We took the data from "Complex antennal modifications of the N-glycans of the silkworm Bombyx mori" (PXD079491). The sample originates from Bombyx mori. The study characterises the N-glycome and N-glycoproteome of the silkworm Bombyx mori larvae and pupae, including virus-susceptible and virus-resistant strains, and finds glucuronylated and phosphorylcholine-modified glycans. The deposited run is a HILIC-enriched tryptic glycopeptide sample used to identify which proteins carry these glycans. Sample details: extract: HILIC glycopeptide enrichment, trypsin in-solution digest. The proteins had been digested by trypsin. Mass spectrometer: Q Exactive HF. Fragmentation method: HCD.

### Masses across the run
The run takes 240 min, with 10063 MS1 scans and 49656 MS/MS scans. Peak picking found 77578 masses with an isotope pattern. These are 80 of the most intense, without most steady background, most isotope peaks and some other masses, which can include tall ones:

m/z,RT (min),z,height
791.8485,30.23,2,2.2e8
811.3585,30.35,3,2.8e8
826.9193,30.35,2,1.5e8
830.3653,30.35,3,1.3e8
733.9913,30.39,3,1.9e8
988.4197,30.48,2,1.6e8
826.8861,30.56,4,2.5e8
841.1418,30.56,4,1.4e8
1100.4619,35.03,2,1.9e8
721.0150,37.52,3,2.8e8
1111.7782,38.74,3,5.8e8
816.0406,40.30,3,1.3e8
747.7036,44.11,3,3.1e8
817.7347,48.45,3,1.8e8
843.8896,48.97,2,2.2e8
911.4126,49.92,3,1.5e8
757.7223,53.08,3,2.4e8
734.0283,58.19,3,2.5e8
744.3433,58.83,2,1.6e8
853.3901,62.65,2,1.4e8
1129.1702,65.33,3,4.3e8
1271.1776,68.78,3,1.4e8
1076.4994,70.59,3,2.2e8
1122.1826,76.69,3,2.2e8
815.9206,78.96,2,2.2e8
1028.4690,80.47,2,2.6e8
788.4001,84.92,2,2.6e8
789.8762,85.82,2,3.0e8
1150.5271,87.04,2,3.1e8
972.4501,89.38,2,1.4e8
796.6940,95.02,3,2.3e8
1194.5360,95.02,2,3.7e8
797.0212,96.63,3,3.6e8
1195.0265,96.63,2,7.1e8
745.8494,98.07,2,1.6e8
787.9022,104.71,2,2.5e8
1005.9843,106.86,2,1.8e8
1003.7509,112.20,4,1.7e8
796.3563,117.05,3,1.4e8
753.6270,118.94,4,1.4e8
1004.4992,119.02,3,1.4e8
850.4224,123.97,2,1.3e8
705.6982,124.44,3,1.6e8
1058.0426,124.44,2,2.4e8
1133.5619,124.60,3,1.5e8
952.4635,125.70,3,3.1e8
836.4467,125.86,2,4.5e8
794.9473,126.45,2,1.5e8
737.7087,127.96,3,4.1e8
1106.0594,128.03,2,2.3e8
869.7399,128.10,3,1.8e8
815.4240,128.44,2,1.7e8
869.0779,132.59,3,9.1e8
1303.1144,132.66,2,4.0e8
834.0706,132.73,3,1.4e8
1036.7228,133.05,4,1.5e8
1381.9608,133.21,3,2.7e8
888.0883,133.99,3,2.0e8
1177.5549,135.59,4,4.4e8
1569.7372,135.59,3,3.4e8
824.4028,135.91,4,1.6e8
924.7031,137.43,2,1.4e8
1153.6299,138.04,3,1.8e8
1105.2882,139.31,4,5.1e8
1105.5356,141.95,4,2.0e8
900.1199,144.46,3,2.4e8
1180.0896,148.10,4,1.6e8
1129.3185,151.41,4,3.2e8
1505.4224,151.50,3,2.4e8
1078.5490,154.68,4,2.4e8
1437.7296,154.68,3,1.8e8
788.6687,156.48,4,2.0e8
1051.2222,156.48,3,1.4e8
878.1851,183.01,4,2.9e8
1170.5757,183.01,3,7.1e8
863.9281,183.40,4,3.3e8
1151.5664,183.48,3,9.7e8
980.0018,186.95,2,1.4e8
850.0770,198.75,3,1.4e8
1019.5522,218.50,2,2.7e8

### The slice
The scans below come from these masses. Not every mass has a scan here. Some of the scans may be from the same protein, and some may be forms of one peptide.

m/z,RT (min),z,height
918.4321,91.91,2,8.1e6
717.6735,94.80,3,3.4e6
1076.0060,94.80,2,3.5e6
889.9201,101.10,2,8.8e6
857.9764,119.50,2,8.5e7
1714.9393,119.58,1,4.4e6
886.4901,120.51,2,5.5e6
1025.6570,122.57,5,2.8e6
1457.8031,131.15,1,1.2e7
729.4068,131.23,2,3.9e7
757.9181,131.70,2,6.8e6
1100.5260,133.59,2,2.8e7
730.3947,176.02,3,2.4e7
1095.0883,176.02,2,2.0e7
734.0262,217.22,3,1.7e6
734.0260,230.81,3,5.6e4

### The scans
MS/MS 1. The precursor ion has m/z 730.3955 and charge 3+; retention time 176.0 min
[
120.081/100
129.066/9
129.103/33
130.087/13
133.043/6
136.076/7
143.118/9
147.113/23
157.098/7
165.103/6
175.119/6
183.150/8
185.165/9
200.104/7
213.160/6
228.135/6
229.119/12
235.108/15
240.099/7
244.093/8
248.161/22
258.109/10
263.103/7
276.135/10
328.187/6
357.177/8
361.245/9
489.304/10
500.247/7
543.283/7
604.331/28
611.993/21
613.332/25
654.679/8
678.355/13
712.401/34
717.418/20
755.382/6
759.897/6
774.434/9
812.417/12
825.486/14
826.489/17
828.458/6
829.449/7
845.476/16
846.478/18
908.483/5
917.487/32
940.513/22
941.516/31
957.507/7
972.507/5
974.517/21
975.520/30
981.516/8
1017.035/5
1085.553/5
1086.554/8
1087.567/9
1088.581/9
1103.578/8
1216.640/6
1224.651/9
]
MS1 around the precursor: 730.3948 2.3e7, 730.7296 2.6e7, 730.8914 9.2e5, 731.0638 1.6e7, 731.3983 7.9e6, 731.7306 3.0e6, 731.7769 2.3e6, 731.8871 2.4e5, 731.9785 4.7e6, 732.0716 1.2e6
ID: KNQEIVIDFQEQIDQLTK
Estimated confidence: secure
Assignments: 147.113 is y1, 248.161 is y2, 361.245 is y3, 489.304 is y4, 604.331 is y5, 717.418 is y6, 845.476 is y7, 974.517 is y8, 500.247 is b4, 613.332 is b5, 712.401 is b6, 825.486 is b7, 940.513 is b8, 129.103 is y1-H2O, 130.087 is y1-NH3, 1085.553 is y9-NH3, 543.283 is y9-NH3++, 185.165 is int IV-CO, 213.160 is int IV, 229.119 is int ID, 235.108 is int DF-CO, 240.099 is int QE-H2O, 244.093 is int DQ, 258.109 is int QE, 263.103 is int DF, 276.135 is int FQ, 328.187 is int VID, 357.177 is int QID, 120.081 is F immonium

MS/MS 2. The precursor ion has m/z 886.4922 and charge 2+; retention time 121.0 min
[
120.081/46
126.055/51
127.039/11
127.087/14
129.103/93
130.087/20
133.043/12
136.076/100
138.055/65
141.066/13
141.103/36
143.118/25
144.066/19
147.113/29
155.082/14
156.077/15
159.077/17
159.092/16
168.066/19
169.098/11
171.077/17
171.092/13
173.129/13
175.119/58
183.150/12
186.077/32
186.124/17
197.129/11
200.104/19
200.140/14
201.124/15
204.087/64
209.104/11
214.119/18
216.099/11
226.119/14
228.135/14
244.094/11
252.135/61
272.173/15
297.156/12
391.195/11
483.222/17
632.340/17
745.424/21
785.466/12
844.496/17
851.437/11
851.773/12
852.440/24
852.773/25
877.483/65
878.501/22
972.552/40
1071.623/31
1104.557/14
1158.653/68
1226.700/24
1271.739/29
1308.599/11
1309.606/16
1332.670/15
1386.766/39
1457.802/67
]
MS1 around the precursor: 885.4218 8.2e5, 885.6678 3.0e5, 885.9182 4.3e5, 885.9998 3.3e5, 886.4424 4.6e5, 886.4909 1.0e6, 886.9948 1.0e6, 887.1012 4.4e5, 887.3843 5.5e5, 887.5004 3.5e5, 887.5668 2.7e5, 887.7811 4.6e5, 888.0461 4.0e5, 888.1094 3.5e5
ID: (cam)-EKADLSVQVIQLSER
Estimated confidence: uncertain
Other candidates: EK(cam)ADLSVQVIQLSER, outside chance; E(cam)KADLSVQVIQLSER, outside chance
Assignments (best match): 175.119 is y1, 391.195 is y3, 632.340 is y5, 745.424 is y6, 844.496 is y7, 972.552 is y8, 1071.623 is y9, 1158.653 is y10, 1271.739 is y11, 1386.766 is y12, 1457.802 is y13, 297.156 is b2-H2O, 483.222 is b4-H2O, 159.077 is a1, 877.483 is p-H2O++

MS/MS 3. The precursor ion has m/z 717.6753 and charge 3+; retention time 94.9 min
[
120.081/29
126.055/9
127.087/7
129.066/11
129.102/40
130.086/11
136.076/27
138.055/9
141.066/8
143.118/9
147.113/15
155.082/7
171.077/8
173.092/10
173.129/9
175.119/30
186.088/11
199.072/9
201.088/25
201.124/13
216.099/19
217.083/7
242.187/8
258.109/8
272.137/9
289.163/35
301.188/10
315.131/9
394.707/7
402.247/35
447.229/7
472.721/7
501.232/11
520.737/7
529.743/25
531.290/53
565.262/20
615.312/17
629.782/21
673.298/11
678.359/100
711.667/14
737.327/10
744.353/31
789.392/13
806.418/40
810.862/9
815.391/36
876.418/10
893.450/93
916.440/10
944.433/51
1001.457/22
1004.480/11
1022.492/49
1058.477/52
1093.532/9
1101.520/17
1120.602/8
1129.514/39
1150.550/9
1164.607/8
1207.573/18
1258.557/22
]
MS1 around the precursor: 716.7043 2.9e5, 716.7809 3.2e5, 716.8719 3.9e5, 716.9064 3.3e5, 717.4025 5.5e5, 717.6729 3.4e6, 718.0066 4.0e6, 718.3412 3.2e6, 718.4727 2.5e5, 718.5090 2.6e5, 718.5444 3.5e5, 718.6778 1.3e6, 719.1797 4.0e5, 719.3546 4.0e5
ID: SERLEEAEGGAESQFEINR
Estimated confidence: secure
Assignments: 175.119 is y1, 289.163 is y2, 402.247 is y3, 531.290 is y4, 678.359 is y5, 806.418 is y6, 893.450 is y7, 447.229 is y7++, 1022.492 is y8, 1093.532 is y9, 1150.550 is y10, 1207.573 is y11, 217.083 is b2, 615.312 is b5, 744.353 is b6, 815.391 is b7, 944.433 is b8, 472.721 is b8++, 1001.457 is b9, 501.232 is b9++, 1058.477 is b10, 529.743 is b10++, 1129.514 is b11, 565.262 is b11++, 1258.557 is b12, 629.782 is b12++, 673.298 is b13++, 737.327 is b14++, 810.862 is b15++, 272.137 is y2-NH3, 789.392 is y6-NH3, 394.707 is y6-H2O++, 876.418 is y7-NH3, 1004.480 is y8-H2O, 199.072 is b2-H2O, 520.737 is b10-H2O++, 916.440 is a8, 1101.520 is a11, 711.667 is p-H2O+++, 129.066 is int GA, 173.092 is int EA-CO, 186.088 is int GGA, 201.088 is int EA, 216.099 is int SQ, 258.109 is int AEG, 315.131 is int AEGG, 120.081 is F immonium

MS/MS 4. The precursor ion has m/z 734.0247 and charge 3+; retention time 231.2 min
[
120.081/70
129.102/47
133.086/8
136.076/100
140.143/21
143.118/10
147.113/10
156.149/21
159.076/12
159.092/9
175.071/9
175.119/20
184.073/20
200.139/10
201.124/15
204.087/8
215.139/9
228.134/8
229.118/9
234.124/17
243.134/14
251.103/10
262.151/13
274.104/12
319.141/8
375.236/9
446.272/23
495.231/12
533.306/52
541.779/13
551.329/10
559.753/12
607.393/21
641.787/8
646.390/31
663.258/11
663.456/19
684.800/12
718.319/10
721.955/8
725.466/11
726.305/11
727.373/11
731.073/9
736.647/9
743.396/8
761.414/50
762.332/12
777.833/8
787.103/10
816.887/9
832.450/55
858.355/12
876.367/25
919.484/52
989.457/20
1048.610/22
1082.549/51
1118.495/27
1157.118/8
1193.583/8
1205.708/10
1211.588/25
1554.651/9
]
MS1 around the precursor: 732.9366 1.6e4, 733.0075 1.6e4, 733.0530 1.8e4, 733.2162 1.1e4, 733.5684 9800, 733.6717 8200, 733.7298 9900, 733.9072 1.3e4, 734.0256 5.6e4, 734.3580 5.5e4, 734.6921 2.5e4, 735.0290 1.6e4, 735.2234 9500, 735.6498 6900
ID: SSGGGTTDVNIEYSADLSALSR
Estimated confidence: secure
Assignments: 175.119 is y1, 262.151 is y2, 375.236 is y3, 446.272 is y4, 533.306 is y5, 646.390 is y6, 761.414 is y7, 832.450 is y8, 919.484 is y9, 1082.549 is y10, 541.779 is y10++, 1211.588 is y11, 175.071 is b2, 663.258 is b8, 762.332 is b9, 876.367 is b10, 989.457 is b11, 1118.495 is b12, 1554.651 is b16, 743.396 is y7-H2O, 1193.583 is y11-H2O, 858.355 is b10-H2O, 159.076 is int GT, 200.139 is int NI-CO, 201.124 is int LS, 215.139 is int IE-CO, 228.134 is int NI, 229.118 is int DL, 243.134 is int IE, 251.103 is int YS, 274.104 is int SAD, 136.076 is Y immonium

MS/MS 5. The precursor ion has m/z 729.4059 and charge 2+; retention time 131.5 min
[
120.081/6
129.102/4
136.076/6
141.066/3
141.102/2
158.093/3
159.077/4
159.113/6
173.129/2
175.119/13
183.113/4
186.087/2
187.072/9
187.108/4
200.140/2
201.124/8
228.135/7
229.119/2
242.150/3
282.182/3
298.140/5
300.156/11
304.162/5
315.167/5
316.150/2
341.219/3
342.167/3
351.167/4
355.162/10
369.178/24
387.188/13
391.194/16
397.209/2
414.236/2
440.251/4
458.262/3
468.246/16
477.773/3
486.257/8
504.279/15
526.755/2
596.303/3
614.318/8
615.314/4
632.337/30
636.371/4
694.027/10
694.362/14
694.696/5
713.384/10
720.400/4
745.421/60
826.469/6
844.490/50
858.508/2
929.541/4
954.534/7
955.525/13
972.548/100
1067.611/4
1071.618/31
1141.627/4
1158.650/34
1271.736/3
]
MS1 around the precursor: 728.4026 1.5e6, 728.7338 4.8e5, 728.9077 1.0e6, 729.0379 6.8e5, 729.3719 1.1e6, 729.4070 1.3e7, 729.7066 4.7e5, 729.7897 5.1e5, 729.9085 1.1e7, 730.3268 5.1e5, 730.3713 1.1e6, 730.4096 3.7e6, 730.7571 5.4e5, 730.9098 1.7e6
ID: ADLSVQVIQLSER
Estimated confidence: secure
Assignments: 175.119 is y1, 304.162 is y2, 391.194 is y3, 504.279 is y4, 632.337 is y5, 745.421 is y6, 844.490 is y7, 972.548 is y8, 1071.618 is y9, 1158.650 is y10, 1271.736 is y11, 636.371 is y11++, 187.072 is b2, 300.156 is b3, 387.188 is b4, 486.257 is b5, 614.318 is b6, 713.384 is b7, 826.469 is b8, 954.534 is b9, 1067.611 is b10, 158.093 is y1-NH3, 615.314 is y5-NH3, 414.236 is y7-NH3++, 955.525 is y8-NH3, 477.773 is y8-H2O++, 1141.627 is y10-NH3, 369.178 is b4-H2O, 468.246 is b5-H2O, 596.303 is b6-H2O, 159.077 is a2, 458.262 is a5, 720.400 is p-H2O++, 159.113 is int SV-CO, 173.129 is int LS-CO, 183.113 is int LS-H2O, 187.108 is int SV, 200.140 is int VQ-CO, 201.124 is int LS, 228.135 is int VQ, 229.119 is int DL, 242.150 is int IQ, 298.140 is int DLS-H2O, 315.167 is int SVQ, 316.150 is int DLS, 341.219 is int QVI

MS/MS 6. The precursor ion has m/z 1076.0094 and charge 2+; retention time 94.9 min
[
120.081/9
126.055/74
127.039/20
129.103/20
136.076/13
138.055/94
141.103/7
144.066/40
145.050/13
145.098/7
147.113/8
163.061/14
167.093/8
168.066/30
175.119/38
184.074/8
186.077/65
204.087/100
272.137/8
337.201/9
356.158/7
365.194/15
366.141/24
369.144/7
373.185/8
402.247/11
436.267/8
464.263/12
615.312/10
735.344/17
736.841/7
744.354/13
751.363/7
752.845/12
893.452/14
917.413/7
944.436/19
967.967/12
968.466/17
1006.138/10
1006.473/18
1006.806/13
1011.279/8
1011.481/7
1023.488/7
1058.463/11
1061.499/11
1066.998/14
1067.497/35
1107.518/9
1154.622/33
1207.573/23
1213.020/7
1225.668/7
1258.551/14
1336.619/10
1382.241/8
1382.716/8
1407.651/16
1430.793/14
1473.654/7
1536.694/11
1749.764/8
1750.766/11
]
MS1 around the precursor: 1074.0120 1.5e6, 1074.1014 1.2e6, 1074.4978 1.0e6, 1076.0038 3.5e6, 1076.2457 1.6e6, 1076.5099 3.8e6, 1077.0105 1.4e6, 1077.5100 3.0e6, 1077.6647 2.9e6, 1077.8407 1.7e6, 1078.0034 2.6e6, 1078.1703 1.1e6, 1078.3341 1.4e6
The same neutral mass as scan 3, in a different charge state and at about the same time. Recurring here: scan 3's b5, b6, b8, b12, y1, y3, y7 and y11.
ID: SERLEEAEGGAESQFEINR
Estimated confidence: secure
Assignments: 175.119 is y1, 402.247 is y3, 893.452 is y7, 1207.573 is y11, 1336.619 is y12, 1407.651 is y13, 1536.694 is y14, 967.967 is y17++, 373.185 is b3, 615.312 is b5, 744.354 is b6, 944.436 is b8, 1258.551 is b12, 1473.654 is b14, 1749.764 is b16, 272.137 is y2-NH3, 1023.488 is y18-H2O++, 356.158 is b3-NH3, 1066.998 is p-H2O++, 1067.497 is p-NH3++, 120.081 is F immonium, 968.466 is y17++ isotope, 1750.766 is b16 isotope

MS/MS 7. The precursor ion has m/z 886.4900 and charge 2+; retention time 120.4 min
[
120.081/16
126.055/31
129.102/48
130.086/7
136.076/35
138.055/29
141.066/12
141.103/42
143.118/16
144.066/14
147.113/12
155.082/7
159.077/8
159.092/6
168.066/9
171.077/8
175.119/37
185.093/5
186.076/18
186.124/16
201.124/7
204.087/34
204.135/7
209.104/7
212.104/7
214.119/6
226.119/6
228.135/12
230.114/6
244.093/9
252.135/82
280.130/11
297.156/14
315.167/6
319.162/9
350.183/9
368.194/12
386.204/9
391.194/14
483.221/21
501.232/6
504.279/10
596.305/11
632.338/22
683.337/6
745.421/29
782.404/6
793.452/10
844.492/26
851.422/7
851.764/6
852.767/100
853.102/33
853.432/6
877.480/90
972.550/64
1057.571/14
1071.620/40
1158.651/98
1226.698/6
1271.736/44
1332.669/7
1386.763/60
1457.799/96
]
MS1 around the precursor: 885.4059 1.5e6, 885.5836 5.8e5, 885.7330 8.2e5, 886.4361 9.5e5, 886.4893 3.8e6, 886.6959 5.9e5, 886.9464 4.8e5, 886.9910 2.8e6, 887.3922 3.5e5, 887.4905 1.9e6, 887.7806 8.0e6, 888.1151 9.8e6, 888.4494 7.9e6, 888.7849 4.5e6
Compared with scan 5, the neutral mass is about 314.17 Da heavier. Recurring here: that scan's y4, y5, y6, y7, y8, y9, y10 and y11. Shifted by that mass, divided by the ion's charge: scan 5's b2 to 501.232 (b4 here), y11++ to 793.452 (y14++ here).
ID: (cam)-EKADLSVQVIQLSER
Estimated confidence: probable
Assignments: 175.119 is y1, 391.194 is y3, 504.279 is y4, 632.338 is y5, 745.421 is y6, 844.492 is y7, 972.550 is y8, 1071.620 is y9, 1158.651 is y10, 1271.736 is y11, 1386.763 is y12, 1457.799 is y13, 793.452 is y14++, 315.167 is b2, 386.204 is b3, 501.232 is b4, 297.156 is b2-H2O, 368.194 is b3-H2O, 483.221 is b4-H2O, 596.305 is b5-H2O, 683.337 is b6-H2O, 782.404 is b7-H2O, 159.077 is a1, 877.480 is p-H2O++, 201.124 is int LS, 228.135 is int VQ

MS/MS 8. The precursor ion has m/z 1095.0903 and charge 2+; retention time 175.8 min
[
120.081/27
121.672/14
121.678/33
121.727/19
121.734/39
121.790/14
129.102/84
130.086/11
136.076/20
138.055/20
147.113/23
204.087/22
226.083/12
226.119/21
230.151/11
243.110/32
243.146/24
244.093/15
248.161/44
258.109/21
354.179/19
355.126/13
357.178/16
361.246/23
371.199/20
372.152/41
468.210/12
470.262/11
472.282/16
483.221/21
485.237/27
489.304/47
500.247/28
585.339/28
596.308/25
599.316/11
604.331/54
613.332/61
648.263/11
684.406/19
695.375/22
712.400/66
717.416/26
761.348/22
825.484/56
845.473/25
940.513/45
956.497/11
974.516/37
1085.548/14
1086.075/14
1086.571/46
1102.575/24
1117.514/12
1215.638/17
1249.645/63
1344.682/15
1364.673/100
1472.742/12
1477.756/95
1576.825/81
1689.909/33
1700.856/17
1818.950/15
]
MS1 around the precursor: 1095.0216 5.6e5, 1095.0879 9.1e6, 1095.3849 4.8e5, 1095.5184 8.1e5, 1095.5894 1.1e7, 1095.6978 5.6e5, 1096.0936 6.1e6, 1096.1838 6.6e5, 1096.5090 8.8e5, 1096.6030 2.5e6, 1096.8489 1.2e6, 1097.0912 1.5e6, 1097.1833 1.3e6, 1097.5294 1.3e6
The same neutral mass as scan 1, in a different charge state and at about the same time. Shared peaks include scan 1's y1, y2, y3, y4, y5, y6, y7 and y8.
ID: KNQEIVIDFQEQIDQLTK
Estimated confidence: secure
Assignments: 147.113 is y1, 248.161 is y2, 361.246 is y3, 489.304 is y4, 604.331 is y5, 717.416 is y6, 845.473 is y7, 974.516 is y8, 1102.575 is y9, 1249.645 is y10, 1364.673 is y11, 1477.756 is y12, 1576.825 is y13, 1689.909 is y14, 1818.950 is y15, 243.146 is b2, 500.247 is b4, 613.332 is b5, 712.400 is b6, 825.484 is b7, 940.513 is b8, 1215.638 is b10, 1344.682 is b11, 1472.742 is b12, 1700.856 is b14, 129.102 is y1-H2O, 130.086 is y1-NH3, 230.151 is y2-H2O, 472.282 is y4-NH3, 1085.548 is y9-NH3, 226.119 is b2-NH3, 354.179 is b3-NH3, 483.221 is b4-NH3, 596.308 is b5-NH3, 695.375 is b6-NH3, 599.316 is b10-H2O++, 585.339 is a5, 684.406 is a6, 1086.075 is p-H2O++, 1086.571 is p-NH3++, 243.110 is int NQ, 244.093 is int DQ, 258.109 is int QE, 357.178 is int QID, 372.152 is int NQE, 470.262 is int QEIV, 485.237 is int NQEI, 120.081 is F immonium

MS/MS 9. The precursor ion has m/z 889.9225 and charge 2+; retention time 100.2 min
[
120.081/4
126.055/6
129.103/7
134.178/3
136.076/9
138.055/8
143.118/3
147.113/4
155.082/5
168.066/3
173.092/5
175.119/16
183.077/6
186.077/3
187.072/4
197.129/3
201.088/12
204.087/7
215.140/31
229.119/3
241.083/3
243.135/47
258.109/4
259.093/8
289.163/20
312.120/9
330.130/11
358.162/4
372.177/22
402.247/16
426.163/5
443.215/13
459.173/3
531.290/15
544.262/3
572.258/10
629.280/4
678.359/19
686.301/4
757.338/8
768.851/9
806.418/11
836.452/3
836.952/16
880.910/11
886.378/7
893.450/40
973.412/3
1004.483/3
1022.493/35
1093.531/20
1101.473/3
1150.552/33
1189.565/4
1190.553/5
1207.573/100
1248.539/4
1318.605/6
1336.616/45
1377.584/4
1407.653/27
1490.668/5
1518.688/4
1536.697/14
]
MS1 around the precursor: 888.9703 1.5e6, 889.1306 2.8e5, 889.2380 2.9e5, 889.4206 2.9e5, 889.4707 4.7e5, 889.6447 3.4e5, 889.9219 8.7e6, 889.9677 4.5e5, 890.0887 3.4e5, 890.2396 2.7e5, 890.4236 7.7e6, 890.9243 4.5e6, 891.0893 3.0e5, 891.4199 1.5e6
Against scan 3, this peptide measures about 372.17 Da lighter. Shared peaks include scan 3's y4, y5, y6, y7, y8, y9, y10 and y11. Shifted by that mass: that scan's b5 to 243.135 (b2 here), b6 to 372.177 (b3 here), b7 to 443.215 (b4 here), b8 to 572.258 (b5 here), b9 to 629.280 (b6 here).
ID: LEEAEGGAESQFEINR
Estimated confidence: secure
Assignments: 175.119 is y1, 289.163 is y2, 402.247 is y3, 531.290 is y4, 678.359 is y5, 806.418 is y6, 893.450 is y7, 1022.493 is y8, 1093.531 is y9, 1150.552 is y10, 1207.573 is y11, 1336.616 is y12, 1407.653 is y13, 1536.697 is y14, 768.851 is y14++, 243.135 is b2, 372.177 is b3, 443.215 is b4, 572.258 is b5, 629.280 is b6, 686.301 is b7, 757.338 is b8, 886.378 is b9, 973.412 is b10, 1101.473 is b11, 1248.539 is b12, 1377.584 is b13, 1490.668 is b14, 1004.483 is y8-H2O, 1189.565 is y11-H2O, 1190.553 is y11-NH3, 1318.605 is y12-H2O, 1518.688 is y14-H2O, 215.140 is a2, 544.262 is a5, 880.910 is p-H2O++, 173.092 is int EA-CO, 183.077 is int EA-H2O, 187.072 is int EG, 201.088 is int EA, 241.083 is int EE-H2O, 258.109 is int AEG, 259.093 is int EE, 312.120 is int EEA-H2O, 330.130 is int EEA, 459.173 is int EEAE, 120.081 is F immonium

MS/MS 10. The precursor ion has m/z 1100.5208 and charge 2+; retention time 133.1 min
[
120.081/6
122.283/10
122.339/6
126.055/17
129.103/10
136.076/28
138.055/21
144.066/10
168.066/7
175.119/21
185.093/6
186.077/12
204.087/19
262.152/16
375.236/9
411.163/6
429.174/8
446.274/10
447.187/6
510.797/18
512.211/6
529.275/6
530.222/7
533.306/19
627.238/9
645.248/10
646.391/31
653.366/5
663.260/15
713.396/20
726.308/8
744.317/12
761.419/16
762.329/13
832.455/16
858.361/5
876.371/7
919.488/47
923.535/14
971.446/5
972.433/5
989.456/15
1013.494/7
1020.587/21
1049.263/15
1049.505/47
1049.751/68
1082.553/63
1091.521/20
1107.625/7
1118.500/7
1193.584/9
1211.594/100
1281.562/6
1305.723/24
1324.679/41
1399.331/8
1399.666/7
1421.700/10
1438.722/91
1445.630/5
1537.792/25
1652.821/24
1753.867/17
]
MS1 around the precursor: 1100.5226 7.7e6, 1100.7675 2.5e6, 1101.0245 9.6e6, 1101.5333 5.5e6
Same neutral mass as scan 4, in a different charge state, but 98 min earlier. The peaks in common include scan 4's y4, y5, y6, y7, y8, y9, y10 and y11.
ID: SSGGGTTDVNIEYSADLSALSR
Estimated confidence: secure
Assignments: 175.119 is y1, 262.152 is y2, 375.236 is y3, 446.274 is y4, 533.306 is y5, 646.391 is y6, 761.419 is y7, 832.455 is y8, 919.488 is y9, 1082.553 is y10, 1211.594 is y11, 1324.679 is y12, 1438.722 is y13, 1537.792 is y14, 1652.821 is y15, 1753.867 is y16, 1013.494 is y20++, 447.187 is b6, 663.260 is b8, 762.329 is b9, 876.371 is b10, 989.456 is b11, 1118.500 is b12, 1281.562 is b13, 1193.584 is y11-H2O, 1421.700 is y13-NH3, 429.174 is b6-H2O, 530.222 is b7-H2O, 645.248 is b8-H2O, 744.317 is b9-H2O, 858.361 is b10-H2O, 971.446 is b11-H2O, 972.433 is b11-NH3, 1091.521 is p-H2O++, 136.076 is Y immonium

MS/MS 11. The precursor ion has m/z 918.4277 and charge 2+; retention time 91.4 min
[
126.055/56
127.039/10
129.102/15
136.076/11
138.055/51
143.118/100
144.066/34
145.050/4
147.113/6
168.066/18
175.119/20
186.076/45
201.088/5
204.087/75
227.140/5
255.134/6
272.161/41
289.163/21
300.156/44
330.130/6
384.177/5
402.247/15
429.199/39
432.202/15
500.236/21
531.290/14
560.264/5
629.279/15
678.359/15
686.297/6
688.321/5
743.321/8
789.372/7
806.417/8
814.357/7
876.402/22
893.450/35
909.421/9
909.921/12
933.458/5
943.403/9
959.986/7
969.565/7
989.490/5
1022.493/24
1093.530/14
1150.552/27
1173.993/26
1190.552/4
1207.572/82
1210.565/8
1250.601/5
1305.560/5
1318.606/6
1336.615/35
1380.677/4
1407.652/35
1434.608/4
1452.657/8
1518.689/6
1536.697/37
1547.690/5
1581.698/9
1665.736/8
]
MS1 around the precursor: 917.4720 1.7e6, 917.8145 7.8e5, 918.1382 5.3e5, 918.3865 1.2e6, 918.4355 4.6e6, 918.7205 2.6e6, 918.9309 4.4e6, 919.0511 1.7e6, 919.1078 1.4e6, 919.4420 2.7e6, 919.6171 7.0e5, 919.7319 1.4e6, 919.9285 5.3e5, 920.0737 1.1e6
Compared with scan 9, this peptide measures about 57.01 Da heavier. Shared peaks include scan 9's y7, y8, y9, y10, y11, y12, y13 and y14. Shifted by that mass: that scan's b3 to 429.199, b4 to 500.236, b5 to 629.279, b6 to 686.297, b7 to 743.321.
ID: (cam)-LEEAEGGAESQFEINR
Estimated confidence: probable
Assignments: 175.119 is y1, 289.163 is y2, 402.247 is y3, 531.290 is y4, 678.359 is y5, 806.417 is y6, 893.450 is y7, 1022.493 is y8, 1093.530 is y9, 1150.552 is y10, 1207.572 is y11, 1336.615 is y12, 1407.652 is y13, 1536.697 is y14, 1665.736 is y15, 300.156 is b2, 429.199 is b3, 500.236 is b4, 629.279 is b5, 686.297 is b6, 743.321 is b7, 814.357 is b8, 943.403 is b9, 1305.560 is b12, 1434.608 is b13, 1547.690 is b14, 1190.552 is y11-NH3, 1318.606 is y12-H2O, 1518.689 is y14-H2O, 143.118 is a1, 272.161 is a2, 909.421 is p-H2O++, 909.921 is p-NH3++, 201.088 is int EA, 330.130 is int EEA

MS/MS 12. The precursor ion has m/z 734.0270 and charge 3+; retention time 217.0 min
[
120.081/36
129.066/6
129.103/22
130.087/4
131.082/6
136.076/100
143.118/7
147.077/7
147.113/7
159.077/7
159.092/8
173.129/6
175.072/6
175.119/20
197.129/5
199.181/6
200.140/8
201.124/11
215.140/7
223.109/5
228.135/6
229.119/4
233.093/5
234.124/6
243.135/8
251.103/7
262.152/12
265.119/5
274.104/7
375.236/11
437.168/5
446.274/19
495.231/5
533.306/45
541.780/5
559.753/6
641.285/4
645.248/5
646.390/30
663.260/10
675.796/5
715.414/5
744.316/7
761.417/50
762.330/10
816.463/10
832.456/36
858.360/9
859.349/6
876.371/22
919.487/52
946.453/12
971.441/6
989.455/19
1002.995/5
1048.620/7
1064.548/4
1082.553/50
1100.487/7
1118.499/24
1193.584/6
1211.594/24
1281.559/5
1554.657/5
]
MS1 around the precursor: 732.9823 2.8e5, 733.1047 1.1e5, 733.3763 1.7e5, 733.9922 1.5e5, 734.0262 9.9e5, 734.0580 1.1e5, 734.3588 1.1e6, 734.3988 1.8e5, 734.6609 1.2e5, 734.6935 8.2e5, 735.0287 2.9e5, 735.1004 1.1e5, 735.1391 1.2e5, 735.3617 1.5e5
The same precursor as scan 4, but 14 min earlier. The peaks in common include scan 4's y5, y6, y7, y8, y9, y10, y10++ and y11.
ID: SSGGGTTDVNIEYSADLSALSR
Estimated confidence: secure
Assignments: 175.119 is y1, 262.152 is y2, 375.236 is y3, 446.274 is y4, 533.306 is y5, 646.390 is y6, 761.417 is y7, 832.456 is y8, 919.487 is y9, 1082.553 is y10, 541.780 is y10++, 1211.594 is y11, 175.072 is b2, 663.260 is b8, 762.330 is b9, 876.371 is b10, 989.455 is b11, 1118.499 is b12, 1281.559 is b13, 1554.657 is b16, 1064.548 is y10-H2O, 1193.584 is y11-H2O, 645.248 is b8-H2O, 744.316 is b9-H2O, 858.360 is b10-H2O, 859.349 is b10-NH3, 971.441 is b11-H2O, 1100.487 is b12-H2O, 147.077 is a2, 131.082 is int GT-CO, 159.077 is int GT, 173.129 is int LS-CO, 200.140 is int NI-CO, 201.124 is int LS, 215.140 is int IE-CO, 223.109 is int YS-CO, 228.135 is int NI, 229.119 is int DL, 233.093 is int YS-H2O, 243.135 is int IE, 251.103 is int YS, 274.104 is int SAD, 437.168 is int YSAD, 136.076 is Y immonium

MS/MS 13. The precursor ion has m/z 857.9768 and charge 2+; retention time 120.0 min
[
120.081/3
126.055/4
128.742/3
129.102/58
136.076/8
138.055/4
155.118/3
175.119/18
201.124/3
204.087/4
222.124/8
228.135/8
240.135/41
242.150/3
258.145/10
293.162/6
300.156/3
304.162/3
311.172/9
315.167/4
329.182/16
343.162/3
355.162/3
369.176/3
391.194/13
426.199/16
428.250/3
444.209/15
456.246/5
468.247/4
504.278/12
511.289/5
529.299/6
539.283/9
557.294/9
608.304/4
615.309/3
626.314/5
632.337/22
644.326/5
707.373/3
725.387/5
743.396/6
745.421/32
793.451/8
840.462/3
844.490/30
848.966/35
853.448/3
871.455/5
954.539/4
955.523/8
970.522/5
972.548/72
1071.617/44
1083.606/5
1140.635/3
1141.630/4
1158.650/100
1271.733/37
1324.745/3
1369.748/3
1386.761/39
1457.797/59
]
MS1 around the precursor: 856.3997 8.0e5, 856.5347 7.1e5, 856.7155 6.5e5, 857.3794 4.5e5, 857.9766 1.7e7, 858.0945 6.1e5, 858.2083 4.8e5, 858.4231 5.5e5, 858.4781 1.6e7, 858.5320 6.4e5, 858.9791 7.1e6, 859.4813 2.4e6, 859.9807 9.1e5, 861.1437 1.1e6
Relative to scan 7, the neutral mass is about 57.03 Da lighter. Recurring here: that scan's y7, y8, y9, y10, y11, y12, y13 and y14++. Shifted by that mass: scan 7's b2 to 258.145, b3 to 329.182, b4 to 444.209.
ID: EKADLSVQVIQLSER
Estimated confidence: secure
Assignments: 175.119 is y1, 304.162 is y2, 391.194 is y3, 504.278 is y4, 632.337 is y5, 745.421 is y6, 844.490 is y7, 972.548 is y8, 1071.617 is y9, 1158.650 is y10, 1271.733 is y11, 1386.761 is y12, 1457.797 is y13, 793.451 is y14++, 258.145 is b2, 329.182 is b3, 444.209 is b4, 557.294 is b5, 644.326 is b6, 743.396 is b7, 871.455 is b8, 970.522 is b9, 1083.606 is b10, 1324.745 is b12, 615.309 is y5-NH3, 954.539 is y8-H2O, 955.523 is y8-NH3, 1140.635 is y10-H2O, 1141.630 is y10-NH3, 240.135 is b2-H2O, 311.172 is b3-H2O, 426.199 is b4-H2O, 539.283 is b5-H2O, 626.314 is b6-H2O, 725.387 is b7-H2O, 853.448 is b8-H2O, 529.299 is a5, 848.966 is p-H2O++, 201.124 is int LS, 228.135 is int VQ, 242.150 is int IQ, 300.156 is int ADL, 315.167 is int KAD, 428.250 is int KADL

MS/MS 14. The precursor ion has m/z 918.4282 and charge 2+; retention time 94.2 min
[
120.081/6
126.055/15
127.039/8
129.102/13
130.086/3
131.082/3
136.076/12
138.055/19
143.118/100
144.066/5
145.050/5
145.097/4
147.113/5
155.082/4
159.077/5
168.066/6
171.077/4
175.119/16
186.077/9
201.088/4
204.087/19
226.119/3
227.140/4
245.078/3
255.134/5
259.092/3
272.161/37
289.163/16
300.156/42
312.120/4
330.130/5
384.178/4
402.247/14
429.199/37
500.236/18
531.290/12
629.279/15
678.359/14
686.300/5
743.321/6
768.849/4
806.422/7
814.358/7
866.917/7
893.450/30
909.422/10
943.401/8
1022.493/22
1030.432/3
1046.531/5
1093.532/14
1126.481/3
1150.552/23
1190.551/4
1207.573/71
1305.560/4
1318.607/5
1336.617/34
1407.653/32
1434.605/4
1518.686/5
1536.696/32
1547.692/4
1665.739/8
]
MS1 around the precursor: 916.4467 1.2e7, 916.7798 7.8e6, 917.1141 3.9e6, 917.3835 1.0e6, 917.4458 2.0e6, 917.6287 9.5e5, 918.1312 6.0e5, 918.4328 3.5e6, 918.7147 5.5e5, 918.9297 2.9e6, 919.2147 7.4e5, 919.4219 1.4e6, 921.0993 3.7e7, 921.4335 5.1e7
Same precursor as scan 11, but 3 min later. The peaks in common include scan 11's y8, y9, y10, y11, y12, y13, y14 and y15.
ID: (cam)-LEEAEGGAESQFEINR
Estimated confidence: favoured
Assignments: 175.119 is y1, 289.163 is y2, 402.247 is y3, 531.290 is y4, 678.359 is y5, 806.422 is y6, 893.450 is y7, 1022.493 is y8, 1093.532 is y9, 1150.552 is y10, 1207.573 is y11, 1336.617 is y12, 1407.653 is y13, 1536.696 is y14, 768.849 is y14++, 1665.739 is y15, 300.156 is b2, 429.199 is b3, 500.236 is b4, 629.279 is b5, 686.300 is b6, 743.321 is b7, 814.358 is b8, 943.401 is b9, 1030.432 is b10, 1305.560 is b12, 1434.605 is b13, 1547.692 is b14, 1190.551 is y11-NH3, 1318.607 is y12-H2O, 1518.686 is y14-H2O, 143.118 is a1, 272.161 is a2, 909.422 is p-H2O++, 201.088 is int EA, 259.092 is int EE, 312.120 is int EEA-H2O, 330.130 is int EEA, 120.081 is F immonium

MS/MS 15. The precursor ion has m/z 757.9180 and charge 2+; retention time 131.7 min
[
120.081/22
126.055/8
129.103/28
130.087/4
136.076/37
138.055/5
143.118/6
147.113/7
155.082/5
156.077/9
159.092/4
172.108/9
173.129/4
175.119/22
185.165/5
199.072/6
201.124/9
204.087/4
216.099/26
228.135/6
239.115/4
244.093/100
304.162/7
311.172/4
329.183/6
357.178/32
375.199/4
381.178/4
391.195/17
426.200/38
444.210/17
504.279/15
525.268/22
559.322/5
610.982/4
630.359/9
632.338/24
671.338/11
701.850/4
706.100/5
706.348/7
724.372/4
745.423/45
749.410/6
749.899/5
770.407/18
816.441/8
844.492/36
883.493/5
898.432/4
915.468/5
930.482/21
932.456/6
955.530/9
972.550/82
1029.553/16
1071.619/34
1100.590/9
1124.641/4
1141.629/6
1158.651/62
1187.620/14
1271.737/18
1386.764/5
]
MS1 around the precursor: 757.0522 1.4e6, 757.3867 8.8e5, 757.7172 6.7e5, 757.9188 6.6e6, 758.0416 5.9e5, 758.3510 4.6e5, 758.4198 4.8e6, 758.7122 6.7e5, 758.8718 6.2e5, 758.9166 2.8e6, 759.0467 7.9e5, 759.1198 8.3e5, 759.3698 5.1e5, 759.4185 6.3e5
Compared with scan 5, the neutral mass is about 57.02 Da heavier. The peaks in common include scan 5's y4, y5, y6, y7, y8, y9, y10 and y11. Moved by the same mass: that scan's b2 to 244.093, b3 to 357.178, b4 to 444.210, b6 to 671.338, b7 to 770.407.
ID: (cam)-ADLSVQVIQLSER
Estimated confidence: probable
Assignments: 175.119 is y1, 304.162 is y2, 391.195 is y3, 504.279 is y4, 632.338 is y5, 745.423 is y6, 844.492 is y7, 972.550 is y8, 1071.619 is y9, 1158.651 is y10, 1271.737 is y11, 1386.764 is y12, 244.093 is b2, 357.178 is b3, 444.210 is b4, 671.338 is b6, 770.407 is b7, 883.493 is b8, 1124.641 is b10, 955.530 is y8-NH3, 1141.629 is y10-NH3, 426.200 is b4-H2O, 525.268 is b5-H2O, 216.099 is a2, 329.183 is a3, 173.129 is int LS-CO, 201.124 is int LS, 228.135 is int VQ

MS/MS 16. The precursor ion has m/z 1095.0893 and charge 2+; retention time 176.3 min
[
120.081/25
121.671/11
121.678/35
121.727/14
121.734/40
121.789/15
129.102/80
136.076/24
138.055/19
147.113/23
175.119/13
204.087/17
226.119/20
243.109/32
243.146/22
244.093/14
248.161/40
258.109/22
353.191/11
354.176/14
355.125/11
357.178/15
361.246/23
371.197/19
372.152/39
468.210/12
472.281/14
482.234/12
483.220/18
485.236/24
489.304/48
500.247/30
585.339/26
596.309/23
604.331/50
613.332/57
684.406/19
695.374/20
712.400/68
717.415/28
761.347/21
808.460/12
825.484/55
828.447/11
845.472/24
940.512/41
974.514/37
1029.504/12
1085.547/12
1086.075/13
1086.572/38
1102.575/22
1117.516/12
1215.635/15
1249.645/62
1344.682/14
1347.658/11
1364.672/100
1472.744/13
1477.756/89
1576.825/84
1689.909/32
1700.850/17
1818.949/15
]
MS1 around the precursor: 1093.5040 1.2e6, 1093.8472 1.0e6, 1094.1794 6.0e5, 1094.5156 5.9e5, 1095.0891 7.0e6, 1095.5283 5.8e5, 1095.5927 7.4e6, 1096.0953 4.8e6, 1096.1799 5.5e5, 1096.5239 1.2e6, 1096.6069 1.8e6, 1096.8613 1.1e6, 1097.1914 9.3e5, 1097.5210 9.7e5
The same neutral mass as scan 1, in a different charge state and at about the same time. Shared peaks include that scan's y1, y2, y3, y4, y5, y6, y7 and y8.
ID: KNQEIVIDFQEQIDQLTK
Estimated confidence: secure
Assignments: 147.113 is y1, 248.161 is y2, 361.246 is y3, 489.304 is y4, 604.331 is y5, 717.415 is y6, 845.472 is y7, 974.514 is y8, 1102.575 is y9, 1249.645 is y10, 1364.672 is y11, 1477.756 is y12, 1576.825 is y13, 1689.909 is y14, 1818.949 is y15, 243.146 is b2, 500.247 is b4, 613.332 is b5, 712.400 is b6, 825.484 is b7, 940.512 is b8, 1215.635 is b10, 1344.682 is b11, 1472.744 is b12, 1700.850 is b14, 129.102 is y1-H2O, 472.281 is y4-NH3, 828.447 is y7-NH3, 1085.547 is y9-NH3, 226.119 is b2-NH3, 353.191 is b3-H2O, 354.176 is b3-NH3, 482.234 is b4-H2O, 483.220 is b4-NH3, 596.309 is b5-NH3, 695.374 is b6-NH3, 808.460 is b7-NH3, 585.339 is a5, 684.406 is a6, 1086.075 is p-H2O++, 1086.572 is p-NH3++, 243.109 is int NQ, 244.093 is int DQ, 258.109 is int QE, 357.178 is int QID, 372.152 is int NQE, 485.236 is int NQEI, 120.081 is F immonium

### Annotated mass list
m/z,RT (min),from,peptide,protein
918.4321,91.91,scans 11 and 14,(cam)-LEEAEGGAESQFEINR,Paramyosin (B3VTP0)
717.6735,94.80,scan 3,SERLEEAEGGAESQFEINR,Paramyosin (B3VTP0)
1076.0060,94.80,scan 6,SERLEEAEGGAESQFEINR,Paramyosin (B3VTP0)
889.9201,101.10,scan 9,LEEAEGGAESQFEINR,Paramyosin (B3VTP0)
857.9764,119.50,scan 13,EKADLSVQVIQLSER,Paramyosin (B3VTP0)
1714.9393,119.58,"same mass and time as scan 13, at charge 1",EKADLSVQVIQLSER,Paramyosin (B3VTP0)
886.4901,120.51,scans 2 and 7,(cam)-EKADLSVQVIQLSER,Paramyosin (B3VTP0)
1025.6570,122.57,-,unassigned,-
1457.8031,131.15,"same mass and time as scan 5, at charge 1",ADLSVQVIQLSER,Paramyosin (B3VTP0)
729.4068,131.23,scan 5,ADLSVQVIQLSER,Paramyosin (B3VTP0)
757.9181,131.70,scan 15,(cam)-ADLSVQVIQLSER,Paramyosin (B3VTP0)
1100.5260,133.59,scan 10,SSGGGTTDVNIEYSADLSALSR,Paramyosin (B3VTP0)
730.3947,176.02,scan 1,KNQEIVIDFQEQIDQLTK,Paramyosin (B3VTP0)
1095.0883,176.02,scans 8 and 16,KNQEIVIDFQEQIDQLTK,Paramyosin (B3VTP0)
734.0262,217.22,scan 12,SSGGGTTDVNIEYSADLSALSR,Paramyosin (B3VTP0)
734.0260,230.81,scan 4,SSGGGTTDVNIEYSADLSALSR,Paramyosin (B3VTP0)

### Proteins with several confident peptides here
- Scans 1, 3, 4, 5, 6, 7, 8, 9, 10, 11, 12, 13, 15 and 16: 6 peptides of Paramyosin (100174848, B3VTP0). These scans cover residues 14-35, 60-90 and 120-137 of its 878 residues. Scans 2 and 14 may belong here too.